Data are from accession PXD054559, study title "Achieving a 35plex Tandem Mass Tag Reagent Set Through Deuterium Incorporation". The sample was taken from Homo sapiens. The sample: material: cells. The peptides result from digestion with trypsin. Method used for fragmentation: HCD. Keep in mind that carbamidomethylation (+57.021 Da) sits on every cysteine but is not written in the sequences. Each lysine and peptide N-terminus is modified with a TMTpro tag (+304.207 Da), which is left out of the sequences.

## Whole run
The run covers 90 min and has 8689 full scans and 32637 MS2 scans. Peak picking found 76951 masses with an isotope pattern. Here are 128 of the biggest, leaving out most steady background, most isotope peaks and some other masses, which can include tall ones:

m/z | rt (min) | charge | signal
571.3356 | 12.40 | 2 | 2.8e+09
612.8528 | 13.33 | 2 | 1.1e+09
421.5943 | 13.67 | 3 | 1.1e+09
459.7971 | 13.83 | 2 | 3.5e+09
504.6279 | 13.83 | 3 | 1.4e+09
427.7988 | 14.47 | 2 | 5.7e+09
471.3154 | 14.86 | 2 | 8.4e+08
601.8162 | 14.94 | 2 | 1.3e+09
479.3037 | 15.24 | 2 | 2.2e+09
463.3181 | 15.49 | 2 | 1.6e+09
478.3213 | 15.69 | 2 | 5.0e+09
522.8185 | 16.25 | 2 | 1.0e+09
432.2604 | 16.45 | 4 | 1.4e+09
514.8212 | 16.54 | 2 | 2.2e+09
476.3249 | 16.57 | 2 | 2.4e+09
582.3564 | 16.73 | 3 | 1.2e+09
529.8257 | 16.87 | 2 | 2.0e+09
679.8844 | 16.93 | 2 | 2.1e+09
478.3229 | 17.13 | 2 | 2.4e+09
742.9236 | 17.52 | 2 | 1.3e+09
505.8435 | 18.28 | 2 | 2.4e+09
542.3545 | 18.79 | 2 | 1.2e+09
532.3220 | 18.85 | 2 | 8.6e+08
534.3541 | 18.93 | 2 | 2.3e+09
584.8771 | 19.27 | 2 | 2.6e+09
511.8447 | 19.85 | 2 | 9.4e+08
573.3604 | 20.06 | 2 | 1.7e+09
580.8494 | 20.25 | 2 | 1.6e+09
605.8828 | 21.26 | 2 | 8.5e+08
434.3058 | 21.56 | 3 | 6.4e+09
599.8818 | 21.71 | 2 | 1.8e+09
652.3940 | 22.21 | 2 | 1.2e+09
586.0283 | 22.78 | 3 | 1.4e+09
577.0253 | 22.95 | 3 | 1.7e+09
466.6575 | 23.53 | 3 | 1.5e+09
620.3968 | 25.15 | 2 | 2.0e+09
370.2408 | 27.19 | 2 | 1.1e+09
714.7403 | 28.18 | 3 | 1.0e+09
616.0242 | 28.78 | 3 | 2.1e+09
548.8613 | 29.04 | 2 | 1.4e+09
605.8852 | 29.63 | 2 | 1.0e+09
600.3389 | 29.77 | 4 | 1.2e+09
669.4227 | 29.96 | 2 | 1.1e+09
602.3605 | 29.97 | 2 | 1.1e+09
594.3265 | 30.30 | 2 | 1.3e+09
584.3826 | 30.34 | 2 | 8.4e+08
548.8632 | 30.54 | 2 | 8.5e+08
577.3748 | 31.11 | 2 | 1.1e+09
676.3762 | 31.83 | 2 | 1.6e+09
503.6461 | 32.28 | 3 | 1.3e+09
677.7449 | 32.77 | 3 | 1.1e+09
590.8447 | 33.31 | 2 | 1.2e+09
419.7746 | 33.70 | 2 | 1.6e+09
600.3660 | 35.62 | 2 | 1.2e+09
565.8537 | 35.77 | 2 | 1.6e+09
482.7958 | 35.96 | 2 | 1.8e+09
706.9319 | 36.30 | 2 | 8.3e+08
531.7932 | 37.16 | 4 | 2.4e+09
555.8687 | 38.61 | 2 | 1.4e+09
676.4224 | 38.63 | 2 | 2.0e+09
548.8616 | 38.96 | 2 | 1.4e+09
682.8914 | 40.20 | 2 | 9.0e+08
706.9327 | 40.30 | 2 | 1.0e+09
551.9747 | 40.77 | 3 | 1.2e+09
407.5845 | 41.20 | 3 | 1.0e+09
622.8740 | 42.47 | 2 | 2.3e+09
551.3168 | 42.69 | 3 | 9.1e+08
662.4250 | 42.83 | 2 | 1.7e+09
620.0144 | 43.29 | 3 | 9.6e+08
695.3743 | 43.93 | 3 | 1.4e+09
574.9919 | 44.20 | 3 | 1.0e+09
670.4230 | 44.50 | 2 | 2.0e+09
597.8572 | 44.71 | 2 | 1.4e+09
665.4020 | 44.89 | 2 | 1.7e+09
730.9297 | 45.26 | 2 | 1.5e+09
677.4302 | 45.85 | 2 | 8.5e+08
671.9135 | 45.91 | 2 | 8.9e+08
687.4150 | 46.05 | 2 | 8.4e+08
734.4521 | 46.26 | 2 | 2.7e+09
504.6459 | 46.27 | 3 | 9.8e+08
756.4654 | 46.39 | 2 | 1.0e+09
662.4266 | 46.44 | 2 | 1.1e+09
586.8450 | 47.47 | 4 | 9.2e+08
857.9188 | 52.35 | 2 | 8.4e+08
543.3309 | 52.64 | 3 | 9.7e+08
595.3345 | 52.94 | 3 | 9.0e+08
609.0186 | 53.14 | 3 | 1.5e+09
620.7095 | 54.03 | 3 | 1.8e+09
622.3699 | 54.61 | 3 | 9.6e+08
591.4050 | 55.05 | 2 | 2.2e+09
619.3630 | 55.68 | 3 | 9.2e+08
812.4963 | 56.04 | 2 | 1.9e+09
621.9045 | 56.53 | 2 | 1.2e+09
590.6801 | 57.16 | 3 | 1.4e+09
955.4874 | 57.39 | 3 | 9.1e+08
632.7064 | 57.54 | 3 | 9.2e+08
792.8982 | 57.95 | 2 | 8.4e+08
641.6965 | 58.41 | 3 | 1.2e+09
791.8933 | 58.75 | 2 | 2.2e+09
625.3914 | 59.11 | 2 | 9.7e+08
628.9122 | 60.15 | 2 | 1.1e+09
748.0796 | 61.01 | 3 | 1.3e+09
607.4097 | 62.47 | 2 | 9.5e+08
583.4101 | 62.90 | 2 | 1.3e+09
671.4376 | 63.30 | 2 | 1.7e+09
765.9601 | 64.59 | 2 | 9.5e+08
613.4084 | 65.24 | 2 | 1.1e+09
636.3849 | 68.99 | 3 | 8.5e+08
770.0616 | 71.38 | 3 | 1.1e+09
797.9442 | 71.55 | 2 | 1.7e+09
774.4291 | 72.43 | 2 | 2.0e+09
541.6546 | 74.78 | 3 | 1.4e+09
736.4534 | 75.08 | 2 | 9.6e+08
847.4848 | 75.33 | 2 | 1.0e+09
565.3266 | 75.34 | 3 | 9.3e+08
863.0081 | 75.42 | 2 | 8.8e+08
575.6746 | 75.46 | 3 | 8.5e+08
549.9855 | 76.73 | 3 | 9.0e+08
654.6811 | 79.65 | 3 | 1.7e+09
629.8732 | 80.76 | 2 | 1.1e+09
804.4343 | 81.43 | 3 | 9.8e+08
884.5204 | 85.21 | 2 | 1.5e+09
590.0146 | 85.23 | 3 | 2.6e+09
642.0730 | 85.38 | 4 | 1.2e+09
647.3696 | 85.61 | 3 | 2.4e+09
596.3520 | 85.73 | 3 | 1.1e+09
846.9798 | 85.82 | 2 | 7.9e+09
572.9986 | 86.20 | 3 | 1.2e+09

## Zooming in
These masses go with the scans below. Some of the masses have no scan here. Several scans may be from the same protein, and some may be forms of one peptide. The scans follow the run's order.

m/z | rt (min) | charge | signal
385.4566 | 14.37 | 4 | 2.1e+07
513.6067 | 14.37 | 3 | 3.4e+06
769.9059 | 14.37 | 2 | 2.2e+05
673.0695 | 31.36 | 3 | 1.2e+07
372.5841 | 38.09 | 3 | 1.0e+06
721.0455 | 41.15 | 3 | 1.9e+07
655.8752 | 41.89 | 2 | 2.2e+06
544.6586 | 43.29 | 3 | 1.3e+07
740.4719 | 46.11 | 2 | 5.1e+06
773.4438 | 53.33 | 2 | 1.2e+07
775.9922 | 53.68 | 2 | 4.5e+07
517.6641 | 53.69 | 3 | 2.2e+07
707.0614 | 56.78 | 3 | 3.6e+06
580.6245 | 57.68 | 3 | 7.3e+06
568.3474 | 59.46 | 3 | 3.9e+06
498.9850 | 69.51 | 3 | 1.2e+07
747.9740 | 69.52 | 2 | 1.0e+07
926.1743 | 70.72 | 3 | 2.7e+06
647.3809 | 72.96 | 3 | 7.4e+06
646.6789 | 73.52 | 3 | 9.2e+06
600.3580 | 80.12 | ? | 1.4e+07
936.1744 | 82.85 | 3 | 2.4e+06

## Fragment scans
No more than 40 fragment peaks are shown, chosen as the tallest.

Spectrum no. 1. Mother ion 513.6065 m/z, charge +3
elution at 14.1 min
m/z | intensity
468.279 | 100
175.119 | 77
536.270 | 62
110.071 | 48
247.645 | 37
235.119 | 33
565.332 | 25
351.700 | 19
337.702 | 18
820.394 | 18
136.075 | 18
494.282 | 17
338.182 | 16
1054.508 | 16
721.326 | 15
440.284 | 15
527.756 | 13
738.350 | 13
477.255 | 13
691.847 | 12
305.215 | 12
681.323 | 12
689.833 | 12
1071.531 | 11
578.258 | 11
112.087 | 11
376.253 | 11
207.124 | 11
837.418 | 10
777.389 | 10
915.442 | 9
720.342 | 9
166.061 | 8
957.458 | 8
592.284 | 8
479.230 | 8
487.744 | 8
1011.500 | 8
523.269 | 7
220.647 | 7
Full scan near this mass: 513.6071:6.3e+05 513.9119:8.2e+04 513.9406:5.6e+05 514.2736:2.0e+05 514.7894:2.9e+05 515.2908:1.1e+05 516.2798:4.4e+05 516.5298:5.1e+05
Labelled peaks: 175.119 y1; 494.282 y3; 247.645 y3++; 738.350 y5; 837.418 y6; 487.744 y7++; 1071.531 y8; 536.270 y8++; 468.279 b1; 565.332 b2; 351.700 b3++; 523.269 b6++; 477.255 y3-NH3; 592.284 y4-NH3; 720.342 y5-H2O; 721.326 y5-NH3; 820.394 y6-NH3; 957.458 y7-NH3; 479.230 y7-NH3++; 1054.508 y8-NH3; 527.756 y8-NH3++; 440.284 a1; 207.124 int. PH-CO; 235.119 int. PH; 578.258 int. PHVED; 110.071 imm(H); 112.087 imm(R-NH3); 136.075 imm(Y); 305.215 intact tag
Matches:
1. YPHVEDYRR	0.99
From: Proteasome activator complex subunit 3 (PSME3, P61289)

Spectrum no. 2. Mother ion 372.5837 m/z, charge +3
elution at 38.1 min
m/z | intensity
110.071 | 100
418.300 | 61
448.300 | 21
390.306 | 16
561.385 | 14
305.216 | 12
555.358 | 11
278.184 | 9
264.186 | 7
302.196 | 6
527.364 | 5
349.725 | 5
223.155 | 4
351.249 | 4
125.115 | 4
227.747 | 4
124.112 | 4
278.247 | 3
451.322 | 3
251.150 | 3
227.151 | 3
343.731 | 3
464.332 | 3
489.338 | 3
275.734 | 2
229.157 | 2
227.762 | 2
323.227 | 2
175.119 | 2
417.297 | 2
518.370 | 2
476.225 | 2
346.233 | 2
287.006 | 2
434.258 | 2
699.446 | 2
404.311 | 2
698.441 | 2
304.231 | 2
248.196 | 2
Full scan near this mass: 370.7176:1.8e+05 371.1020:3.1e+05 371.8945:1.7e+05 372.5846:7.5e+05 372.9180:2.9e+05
Labelled peaks: -
Matches: no peptide assigned

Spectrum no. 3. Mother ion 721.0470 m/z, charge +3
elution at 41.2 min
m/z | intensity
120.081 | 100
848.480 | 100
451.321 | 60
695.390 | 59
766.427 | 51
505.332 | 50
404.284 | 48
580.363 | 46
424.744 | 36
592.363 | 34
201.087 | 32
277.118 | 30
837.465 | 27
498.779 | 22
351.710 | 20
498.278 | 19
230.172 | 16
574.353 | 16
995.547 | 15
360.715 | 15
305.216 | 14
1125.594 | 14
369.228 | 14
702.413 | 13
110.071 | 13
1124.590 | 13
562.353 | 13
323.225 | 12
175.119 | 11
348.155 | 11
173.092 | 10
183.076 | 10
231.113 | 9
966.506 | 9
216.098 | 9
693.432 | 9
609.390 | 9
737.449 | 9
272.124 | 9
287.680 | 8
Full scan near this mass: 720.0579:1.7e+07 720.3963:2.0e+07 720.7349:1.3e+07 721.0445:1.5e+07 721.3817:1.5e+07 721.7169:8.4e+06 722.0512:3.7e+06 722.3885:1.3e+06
Labelled peaks: 451.321 y1; 580.363 y2; 695.390 y3; 766.427 y4; 837.465 y5; 966.506 y6; 404.284 b1; 505.332 b2; 592.363 b3; 848.480 b5; 995.547 b6; 1124.590 b7; 562.353 y2-H2O; 574.353 b3-H2O; 702.413 b4-H2O; 173.092 int. EA-CO; 183.076 int. EA-H2O; 201.087 int. EA; 216.098 int. SQ; 272.124 int. AEA; 277.118 int. FE; 348.155 int. FEA; 120.081 imm(F); 305.216 intact tag; 1125.594 b7 isotope
Matches:
1. VTSQQFEAEAADEK	0.99
From: Tetratricopeptide repeat protein 33 (TTC33, Q6PID6)

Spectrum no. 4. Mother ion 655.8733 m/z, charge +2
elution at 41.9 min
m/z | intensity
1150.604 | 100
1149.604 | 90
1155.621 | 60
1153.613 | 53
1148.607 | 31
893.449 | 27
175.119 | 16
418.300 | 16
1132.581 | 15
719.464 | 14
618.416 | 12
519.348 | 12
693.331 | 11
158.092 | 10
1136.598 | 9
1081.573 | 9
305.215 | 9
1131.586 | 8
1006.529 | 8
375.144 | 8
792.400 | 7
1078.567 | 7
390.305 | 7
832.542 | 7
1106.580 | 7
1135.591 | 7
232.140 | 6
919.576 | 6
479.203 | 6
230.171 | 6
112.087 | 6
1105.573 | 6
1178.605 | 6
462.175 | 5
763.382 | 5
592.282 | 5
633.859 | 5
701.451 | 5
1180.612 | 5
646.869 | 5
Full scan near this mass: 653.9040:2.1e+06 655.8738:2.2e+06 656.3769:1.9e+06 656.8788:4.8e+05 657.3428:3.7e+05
Labelled peaks: 175.119 y1; 232.140 y2; 479.203 y4; 592.282 y5; 693.331 y6; 792.400 y7; 893.449 y8; 418.300 b1; 519.348 b2; 618.416 b3; 719.464 b4; 832.542 b5; 919.576 b6; 158.092 y1-NH3; 375.144 y3-NH3; 462.175 y4-NH3; 701.451 b4-H2O; 390.305 a1; 646.869 parent-H2O++; 112.087 imm(R-NH3); 305.215 intact tag
Matches:
1. LTVTLSCGR	0.99
From: Isoform 2 of MAD2L1-binding protein (MAD2L1BP, Q15013-3) (or a close relative)

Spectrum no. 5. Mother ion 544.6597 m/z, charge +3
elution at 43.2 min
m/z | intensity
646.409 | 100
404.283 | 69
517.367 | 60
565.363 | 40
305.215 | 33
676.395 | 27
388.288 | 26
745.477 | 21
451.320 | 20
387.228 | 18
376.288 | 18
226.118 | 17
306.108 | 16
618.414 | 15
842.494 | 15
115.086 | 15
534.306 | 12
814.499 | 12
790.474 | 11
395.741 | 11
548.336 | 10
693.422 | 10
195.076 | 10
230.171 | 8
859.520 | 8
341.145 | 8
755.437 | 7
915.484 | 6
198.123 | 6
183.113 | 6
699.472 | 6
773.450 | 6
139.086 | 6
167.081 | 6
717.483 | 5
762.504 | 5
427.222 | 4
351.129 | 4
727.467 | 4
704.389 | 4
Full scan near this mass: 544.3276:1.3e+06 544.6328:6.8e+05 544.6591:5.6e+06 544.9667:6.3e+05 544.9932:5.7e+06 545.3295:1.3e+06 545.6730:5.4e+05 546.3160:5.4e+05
Labelled peaks: -
Matches: unidentified

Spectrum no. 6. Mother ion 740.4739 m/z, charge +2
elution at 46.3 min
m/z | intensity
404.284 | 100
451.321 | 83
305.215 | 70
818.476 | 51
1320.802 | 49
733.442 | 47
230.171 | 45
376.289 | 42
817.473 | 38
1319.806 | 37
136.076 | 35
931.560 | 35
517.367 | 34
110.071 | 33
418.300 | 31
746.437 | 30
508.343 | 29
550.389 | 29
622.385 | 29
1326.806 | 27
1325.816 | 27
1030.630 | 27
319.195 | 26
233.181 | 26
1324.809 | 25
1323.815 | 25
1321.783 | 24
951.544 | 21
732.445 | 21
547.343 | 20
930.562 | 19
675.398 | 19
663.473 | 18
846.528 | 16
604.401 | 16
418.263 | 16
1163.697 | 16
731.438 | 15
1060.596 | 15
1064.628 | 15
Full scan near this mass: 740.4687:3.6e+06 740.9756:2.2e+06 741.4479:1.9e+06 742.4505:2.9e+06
Labelled peaks: 451.321 y1; 550.389 y2; 663.473 y3; 418.300 b1; 547.343 b2; 675.398 b3; 746.437 b4; 817.473 b5; 930.562 b6; 305.215 intact tag
Matches:
1. LEQAAIVK	0.99
From: Peptidyl-prolyl cis-trans isomerase FKBP5 (FKBP5, Q13451)

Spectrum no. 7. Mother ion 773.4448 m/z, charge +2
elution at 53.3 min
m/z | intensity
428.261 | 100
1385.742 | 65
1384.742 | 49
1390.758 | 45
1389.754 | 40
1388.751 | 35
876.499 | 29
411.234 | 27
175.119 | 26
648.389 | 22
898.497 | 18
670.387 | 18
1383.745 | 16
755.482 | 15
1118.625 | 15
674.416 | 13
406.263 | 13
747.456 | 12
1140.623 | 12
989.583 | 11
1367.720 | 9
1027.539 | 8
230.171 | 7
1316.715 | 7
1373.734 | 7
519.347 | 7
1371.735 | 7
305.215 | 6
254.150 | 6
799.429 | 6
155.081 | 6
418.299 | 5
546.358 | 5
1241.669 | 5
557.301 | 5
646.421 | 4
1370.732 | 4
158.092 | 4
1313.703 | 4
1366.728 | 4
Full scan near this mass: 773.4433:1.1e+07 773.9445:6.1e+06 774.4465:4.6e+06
Labelled peaks: 175.119 y1; 428.261 y4; 557.301 y5; 670.387 y6; 799.429 y7; 898.497 y8; 1027.539 y9; 1140.623 y10; 406.263 b1; 519.347 b2; 648.389 b3; 747.456 b4; 876.499 b5; 989.583 b6; 1118.625 b7; 158.092 y1-NH3; 411.234 y4-NH3; 155.081 int. PG; 254.150 int. PGV; 305.215 intact tag
Matches:
1. TLEVEIEPGVR	0.99
From: DnaJ homolog subfamily B member 11 (DNAJB11, Q9UBS4)

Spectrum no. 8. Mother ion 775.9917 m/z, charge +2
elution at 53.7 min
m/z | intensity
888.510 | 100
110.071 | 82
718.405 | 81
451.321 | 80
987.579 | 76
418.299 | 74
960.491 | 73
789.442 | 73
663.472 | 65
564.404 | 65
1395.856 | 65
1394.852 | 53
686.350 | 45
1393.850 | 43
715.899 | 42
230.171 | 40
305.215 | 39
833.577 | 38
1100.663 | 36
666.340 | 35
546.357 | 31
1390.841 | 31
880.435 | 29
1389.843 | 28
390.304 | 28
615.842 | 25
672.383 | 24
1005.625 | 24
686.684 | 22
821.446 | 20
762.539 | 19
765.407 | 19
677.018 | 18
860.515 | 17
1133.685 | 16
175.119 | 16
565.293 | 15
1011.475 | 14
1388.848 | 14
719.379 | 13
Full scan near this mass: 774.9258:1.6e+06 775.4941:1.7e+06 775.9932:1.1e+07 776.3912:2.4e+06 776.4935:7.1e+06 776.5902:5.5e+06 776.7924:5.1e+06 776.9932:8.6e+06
Labelled peaks: 451.321 y1; 564.404 y2; 663.472 y3; 762.539 y4; 833.577 y5; 1005.625 y7; 1133.685 y8; 418.299 b1; 546.357 b2; 718.405 b4; 789.442 b5; 888.510 b6; 987.579 b7; 1100.663 b8; 390.304 a1; 860.515 a6; 305.215 intact tag
Matches:
1. LQGDAVVLK	0.99
From: Immunoglobulin superfamily member 8 (IGSF8, Q969P0)

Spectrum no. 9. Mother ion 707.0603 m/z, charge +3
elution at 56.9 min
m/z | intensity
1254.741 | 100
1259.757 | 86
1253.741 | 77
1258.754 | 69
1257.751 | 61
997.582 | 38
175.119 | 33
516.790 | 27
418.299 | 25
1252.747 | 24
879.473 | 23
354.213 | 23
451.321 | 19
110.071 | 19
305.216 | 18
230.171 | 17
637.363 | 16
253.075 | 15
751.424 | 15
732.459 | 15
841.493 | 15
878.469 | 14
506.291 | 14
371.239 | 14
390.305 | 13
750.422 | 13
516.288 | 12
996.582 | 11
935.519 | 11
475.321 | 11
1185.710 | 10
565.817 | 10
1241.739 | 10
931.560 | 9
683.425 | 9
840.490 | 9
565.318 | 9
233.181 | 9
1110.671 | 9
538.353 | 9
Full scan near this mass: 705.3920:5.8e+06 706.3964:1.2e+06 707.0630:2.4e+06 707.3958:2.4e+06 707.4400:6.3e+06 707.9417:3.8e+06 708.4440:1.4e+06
Labelled peaks: 451.321 y1; 538.353 y2; 516.288 y7++; 506.291 b2; 878.469 b5; 305.216 intact tag
Matches:
1. NSPFQIPPPSPDSK	0.90
From: Liprin-beta-1 (PPFIBP1, Q86W92)

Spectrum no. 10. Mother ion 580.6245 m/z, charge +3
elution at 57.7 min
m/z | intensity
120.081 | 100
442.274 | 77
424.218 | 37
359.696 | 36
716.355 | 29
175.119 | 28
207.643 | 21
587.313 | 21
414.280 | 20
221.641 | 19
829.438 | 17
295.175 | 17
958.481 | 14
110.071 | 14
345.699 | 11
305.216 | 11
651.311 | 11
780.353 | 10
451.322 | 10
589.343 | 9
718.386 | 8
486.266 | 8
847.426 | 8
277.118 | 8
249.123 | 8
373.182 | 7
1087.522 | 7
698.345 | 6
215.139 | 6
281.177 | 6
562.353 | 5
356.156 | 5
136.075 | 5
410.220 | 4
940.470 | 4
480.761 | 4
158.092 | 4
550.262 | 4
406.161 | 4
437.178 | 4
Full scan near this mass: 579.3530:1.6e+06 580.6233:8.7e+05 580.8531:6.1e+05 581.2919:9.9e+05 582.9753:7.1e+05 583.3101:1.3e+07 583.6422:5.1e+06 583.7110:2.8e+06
Labelled peaks: 175.119 y1; 437.178 y3; 550.262 y4; 651.311 y5; 780.353 y6; 442.274 b1; 221.641 b1++; 589.343 b2; 295.175 b2++; 718.386 b3; 359.696 b3++; 847.426 b4; 424.218 b4++; 480.761 b5++; 158.092 y1-NH3; 373.182 y3-CH4SO; 486.266 y4-CH4SO; 587.313 y5-CH4SO; 716.355 y6-CH4SO; 829.438 y7-CH4SO; 958.481 y8-CH4SO; 1087.522 y9-CH4SO; 414.280 a1; 215.139 int. TI; 249.123 int. FE-CO; 277.118 int. FE; 406.161 int. FEE; 110.071 imm(H); 120.081 imm(F); 305.216 intact tag
Matches:
1. HFEELETIM[Oxidation]DR	0.99
From: SWI/SNF complex subunit SMARCC1 (SMARCC1, Q92922) (or a close relative)

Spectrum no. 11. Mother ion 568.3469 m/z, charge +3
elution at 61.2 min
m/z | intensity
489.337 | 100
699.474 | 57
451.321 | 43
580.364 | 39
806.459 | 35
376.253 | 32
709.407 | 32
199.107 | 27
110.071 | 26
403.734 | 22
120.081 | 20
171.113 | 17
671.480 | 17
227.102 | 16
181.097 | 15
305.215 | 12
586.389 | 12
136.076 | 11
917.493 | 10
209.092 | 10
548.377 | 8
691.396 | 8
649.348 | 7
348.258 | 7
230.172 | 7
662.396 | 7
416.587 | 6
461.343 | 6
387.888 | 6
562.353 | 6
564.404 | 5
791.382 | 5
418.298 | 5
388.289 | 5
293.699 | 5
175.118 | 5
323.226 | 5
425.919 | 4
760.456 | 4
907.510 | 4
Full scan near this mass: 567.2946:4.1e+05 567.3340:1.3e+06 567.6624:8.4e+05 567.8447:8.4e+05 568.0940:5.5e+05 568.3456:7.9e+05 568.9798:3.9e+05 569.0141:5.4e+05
Labelled peaks: 451.321 y1; 580.364 y2; 709.407 y3; 806.459 y4; 403.734 y4++; 907.510 y5; 376.253 b1; 489.337 b2; 586.389 b3; 699.474 b4; 562.353 y2-H2O; 691.396 y3-H2O; 348.258 a1; 461.343 a2; 671.480 a4; 171.113 int. PT-CO; 181.097 int. PT-H2O; 199.107 int. PT; 209.092 int. PE-H2O; 227.102 int. PE; 305.215 intact tag
Matches:
1. ALPLPTPEEK	0.99
From: Actin remodeling regulator NHS (NHS, Q6T4R5)

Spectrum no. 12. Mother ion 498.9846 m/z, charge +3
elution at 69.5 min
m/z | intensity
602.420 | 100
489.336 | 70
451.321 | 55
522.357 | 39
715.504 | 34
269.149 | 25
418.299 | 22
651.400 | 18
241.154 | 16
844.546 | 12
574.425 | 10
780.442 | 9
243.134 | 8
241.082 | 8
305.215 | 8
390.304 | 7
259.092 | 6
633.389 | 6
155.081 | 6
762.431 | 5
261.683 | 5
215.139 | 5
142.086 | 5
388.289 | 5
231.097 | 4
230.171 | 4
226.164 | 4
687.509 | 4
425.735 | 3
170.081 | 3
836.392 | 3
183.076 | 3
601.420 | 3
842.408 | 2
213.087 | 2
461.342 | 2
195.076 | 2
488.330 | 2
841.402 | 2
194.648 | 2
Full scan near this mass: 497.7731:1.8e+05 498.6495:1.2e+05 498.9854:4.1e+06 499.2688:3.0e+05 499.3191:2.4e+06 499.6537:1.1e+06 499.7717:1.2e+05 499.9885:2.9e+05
Labelled peaks: 451.321 y1; 226.164 y1++; 522.357 y2; 261.683 y2++; 651.400 y3; 780.442 y4; 418.299 b1; 489.336 b2; 602.420 b3; 715.504 b4; 844.546 b5; 633.389 y3-H2O; 762.431 y4-H2O; 390.304 a1; 461.342 a2; 574.425 a3; 687.509 a4; 215.139 int. LE-CO; 231.097 int. EE-CO; 241.082 int. EE-H2O; 243.134 int. LE; 259.092 int. EE; 305.215 intact tag
Matches:
1. IALLEEAK	0.90
2. LALLEEAK	0.05
I/L variants: identical fragment masses.
From: Radixin (RDX, P35241) (or a close relative)

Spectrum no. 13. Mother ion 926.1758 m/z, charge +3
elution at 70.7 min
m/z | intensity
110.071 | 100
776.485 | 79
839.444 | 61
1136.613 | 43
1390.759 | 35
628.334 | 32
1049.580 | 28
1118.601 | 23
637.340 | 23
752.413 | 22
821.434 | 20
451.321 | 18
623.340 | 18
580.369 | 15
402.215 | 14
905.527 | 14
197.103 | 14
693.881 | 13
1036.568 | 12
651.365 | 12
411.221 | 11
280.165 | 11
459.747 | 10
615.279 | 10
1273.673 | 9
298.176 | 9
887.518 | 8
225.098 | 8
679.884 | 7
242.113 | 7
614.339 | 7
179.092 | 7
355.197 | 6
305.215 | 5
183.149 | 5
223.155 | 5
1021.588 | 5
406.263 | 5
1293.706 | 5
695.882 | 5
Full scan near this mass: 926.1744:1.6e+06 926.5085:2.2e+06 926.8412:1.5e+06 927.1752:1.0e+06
Labelled peaks: 451.321 y1; 580.369 y2; 776.485 y4; 905.527 y5; 1036.568 y6; 1293.706 y9; 1390.759 y10; 695.882 y10++; 406.263 b1; 651.365 b4; 752.413 b5; 839.444 b6; 1049.580 b8; 1136.613 b9; 1273.673 b10; 637.340 b10++; 693.881 b11++; 887.518 y5-H2O; 821.434 b6-H2O; 1118.601 b9-H2O; 628.334 b10-H2O++; 1021.588 a8; 197.103 int. SH-CO; 225.098 int. SH; 242.113 int. PGS; 280.165 int. SPI-H2O; 298.176 int. SPI; 355.197 int. LPGS; 615.279 int. PGSLME; 110.071 imm(H); 305.215 intact tag
Matches:
1. TSSATSPISHLPGSLMEPVEK	0.99
From: FAST kinase domain-containing protein 4 (TBRG4, Q969Z0)

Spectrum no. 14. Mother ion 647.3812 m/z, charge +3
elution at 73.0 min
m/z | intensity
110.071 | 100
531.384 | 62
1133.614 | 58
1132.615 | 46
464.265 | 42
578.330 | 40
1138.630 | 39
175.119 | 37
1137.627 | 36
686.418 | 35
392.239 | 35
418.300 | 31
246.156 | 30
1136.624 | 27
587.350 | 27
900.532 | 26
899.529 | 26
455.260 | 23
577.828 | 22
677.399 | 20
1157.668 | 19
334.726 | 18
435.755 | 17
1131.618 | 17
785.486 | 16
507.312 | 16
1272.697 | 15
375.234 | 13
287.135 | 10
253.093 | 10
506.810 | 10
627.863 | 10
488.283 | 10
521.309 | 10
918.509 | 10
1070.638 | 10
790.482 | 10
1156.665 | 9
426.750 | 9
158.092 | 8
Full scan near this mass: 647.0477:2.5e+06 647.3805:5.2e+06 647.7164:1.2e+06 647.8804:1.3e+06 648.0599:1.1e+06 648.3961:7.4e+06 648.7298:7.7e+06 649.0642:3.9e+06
Labelled peaks: 175.119 y1; 246.156 y2; 488.283 y4; 587.350 y5; 686.418 y6; 785.486 y7; 899.529 y8; 506.810 y9++; 1156.665 y11; 418.300 b1; 531.384 b2; 334.726 b3++; 392.239 b4++; 435.755 b5++; 464.265 b6++; 577.828 b8++; 158.092 y1-NH3; 426.750 b5-H2O++; 455.260 b6-H2O++; 1136.624 b8-H2O; 1137.627 b8-NH3; 253.093 int. HD; 110.071 imm(H); 507.312 y9++ isotope; 578.330 b8++ isotope; 900.532 y8 isotope; 1138.630 b8-NH3 isotope; 1157.668 y11 isotope
Matches:
1. LLHDSGLNVVVLEAR via the M+1 peak	0.70
2. LLHDSGLN[Deamidated]VVVLEAR	0.15
A deamidated peptide is hard to tell from a heavier isotope of the unmodified one.
From: Amine oxidase [flavin-containing] B (MAOB, P27338)

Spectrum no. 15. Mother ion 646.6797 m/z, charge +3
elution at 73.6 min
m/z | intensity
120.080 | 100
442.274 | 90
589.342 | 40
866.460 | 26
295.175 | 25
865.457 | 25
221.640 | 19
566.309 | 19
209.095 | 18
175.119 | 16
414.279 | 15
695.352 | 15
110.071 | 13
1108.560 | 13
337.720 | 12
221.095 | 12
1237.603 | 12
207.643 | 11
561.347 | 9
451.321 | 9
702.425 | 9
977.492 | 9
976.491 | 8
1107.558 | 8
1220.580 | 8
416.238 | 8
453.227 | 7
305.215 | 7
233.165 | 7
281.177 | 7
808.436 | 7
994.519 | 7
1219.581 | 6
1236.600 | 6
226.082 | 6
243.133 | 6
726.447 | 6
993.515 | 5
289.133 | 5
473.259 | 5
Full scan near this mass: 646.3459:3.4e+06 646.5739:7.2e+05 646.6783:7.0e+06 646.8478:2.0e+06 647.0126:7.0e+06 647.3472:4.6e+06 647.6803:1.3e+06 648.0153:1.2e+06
Labelled peaks: 175.119 y1; 453.227 y3; 566.309 y4; 695.352 y5; 808.436 y6; 865.457 y7; 993.515 y8; 1107.558 y9; 1236.600 y10; 442.274 b1; 221.640 b1++; 589.342 b2; 295.175 b2++; 702.425 b3; 416.238 b4++; 473.259 b5++; 289.133 y2-NH3; 976.491 y8-NH3; 1219.581 y10-NH3; 414.279 a1; 561.347 a2; 243.133 int. IE; 110.071 imm(H); 120.080 imm(F); 305.215 intact tag; 866.460 y7 isotope; 977.492 y8-NH3 isotope; 994.519 y8 isotope; 1220.580 y10-NH3 isotope
Matches:
1. HFIENQGLELFMR	0.99
From: Protein zyg-11 homolog B (ZYG11B, Q9C0D3)

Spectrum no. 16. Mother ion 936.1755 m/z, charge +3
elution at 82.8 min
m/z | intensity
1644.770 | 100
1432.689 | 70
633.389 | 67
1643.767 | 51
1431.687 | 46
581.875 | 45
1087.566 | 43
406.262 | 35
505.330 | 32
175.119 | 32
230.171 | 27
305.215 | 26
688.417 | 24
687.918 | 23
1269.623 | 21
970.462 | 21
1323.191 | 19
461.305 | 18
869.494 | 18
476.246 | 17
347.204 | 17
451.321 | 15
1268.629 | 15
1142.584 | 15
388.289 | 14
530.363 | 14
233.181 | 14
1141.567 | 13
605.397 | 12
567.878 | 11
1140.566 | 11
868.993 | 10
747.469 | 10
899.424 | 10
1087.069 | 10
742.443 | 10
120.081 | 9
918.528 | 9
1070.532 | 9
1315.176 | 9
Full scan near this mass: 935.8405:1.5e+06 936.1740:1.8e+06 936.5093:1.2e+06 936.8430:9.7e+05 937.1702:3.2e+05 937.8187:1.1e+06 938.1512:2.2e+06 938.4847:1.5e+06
Labelled peaks: 175.119 y1; 347.204 y3; 476.246 y4; 899.424 y7; 970.462 y8; 1140.566 y10; 1268.629 y12; 1431.687 y13; 1643.767 y15; 1087.069 y17++; 406.262 b1; 505.330 b2; 633.389 b3; 581.875 b5++; 687.918 b7++; 868.993 b11++; 918.528 b12++; 1142.584 y18-NH3++; 605.397 a3; 530.363 int. PK; 742.443 int. PKPD; 120.081 imm(F); 305.215 intact tag; 688.417 b7++ isotope; 869.494 b11++ isotope; 1087.566 y17++ isotope; 1141.567 y10 isotope; 1269.623 y12 isotope; 1432.689 y13 isotope; 1644.770 y15 isotope
Matches:
1. TVQPKPDYGAAVAFFEETAR via the M+1 peak	0.99
From: Aminoacylase-1 (ACY1, Q03154)

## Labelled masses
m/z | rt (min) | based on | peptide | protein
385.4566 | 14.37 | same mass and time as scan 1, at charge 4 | YPHVEDYRR | PSME3
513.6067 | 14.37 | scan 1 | YPHVEDYRR | PSME3
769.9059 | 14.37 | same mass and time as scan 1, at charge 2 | YPHVEDYRR | PSME3
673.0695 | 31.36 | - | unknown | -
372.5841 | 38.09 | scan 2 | unknown | -
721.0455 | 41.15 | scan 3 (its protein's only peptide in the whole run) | VTSQQFEAEAADEK | TTC33 (rests on one peptide)
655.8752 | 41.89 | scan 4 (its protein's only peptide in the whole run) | LTVTLSCGR | MAD2L1BP (or a close relative) (rests on one peptide)
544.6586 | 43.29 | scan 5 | unknown | -
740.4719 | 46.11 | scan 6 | LEQAAIVK | FKBP5
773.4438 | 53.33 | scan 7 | TLEVEIEPGVR | DNAJB11
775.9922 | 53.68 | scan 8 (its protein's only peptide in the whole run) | LQGDAVVLK | IGSF8 (rests on one peptide)
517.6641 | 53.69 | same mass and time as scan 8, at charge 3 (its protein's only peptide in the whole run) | LQGDAVVLK | IGSF8 (rests on one peptide)
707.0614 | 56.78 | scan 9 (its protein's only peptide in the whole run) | NSPFQIPPPSPDSK | PPFIBP1 (rests on one peptide)
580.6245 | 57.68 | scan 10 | HFEELETIM[Oxidation]DR | SMARCC1 (or a close relative)
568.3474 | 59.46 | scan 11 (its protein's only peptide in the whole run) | ALPLPTPEEK | NHS (rests on one peptide)
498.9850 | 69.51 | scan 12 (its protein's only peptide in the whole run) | IALLEEAK | RDX (or a close relative) (rests on one peptide)
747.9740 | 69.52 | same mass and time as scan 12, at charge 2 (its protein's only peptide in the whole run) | IALLEEAK | RDX (or a close relative) (rests on one peptide)
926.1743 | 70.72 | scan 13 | TSSATSPISHLPGSLMEPVEK | TBRG4
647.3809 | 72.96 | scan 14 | LLHDSGLNVVVLEAR via the M+1 peak (uncertain) | MAOB
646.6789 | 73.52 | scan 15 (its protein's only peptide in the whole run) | HFIENQGLELFMR | ZYG11B (rests on one peptide)
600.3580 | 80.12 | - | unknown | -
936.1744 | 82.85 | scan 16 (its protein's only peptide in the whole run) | TVQPKPDYGAAVAFFEETAR via the M+1 peak | ACY1 (rests on one peptide)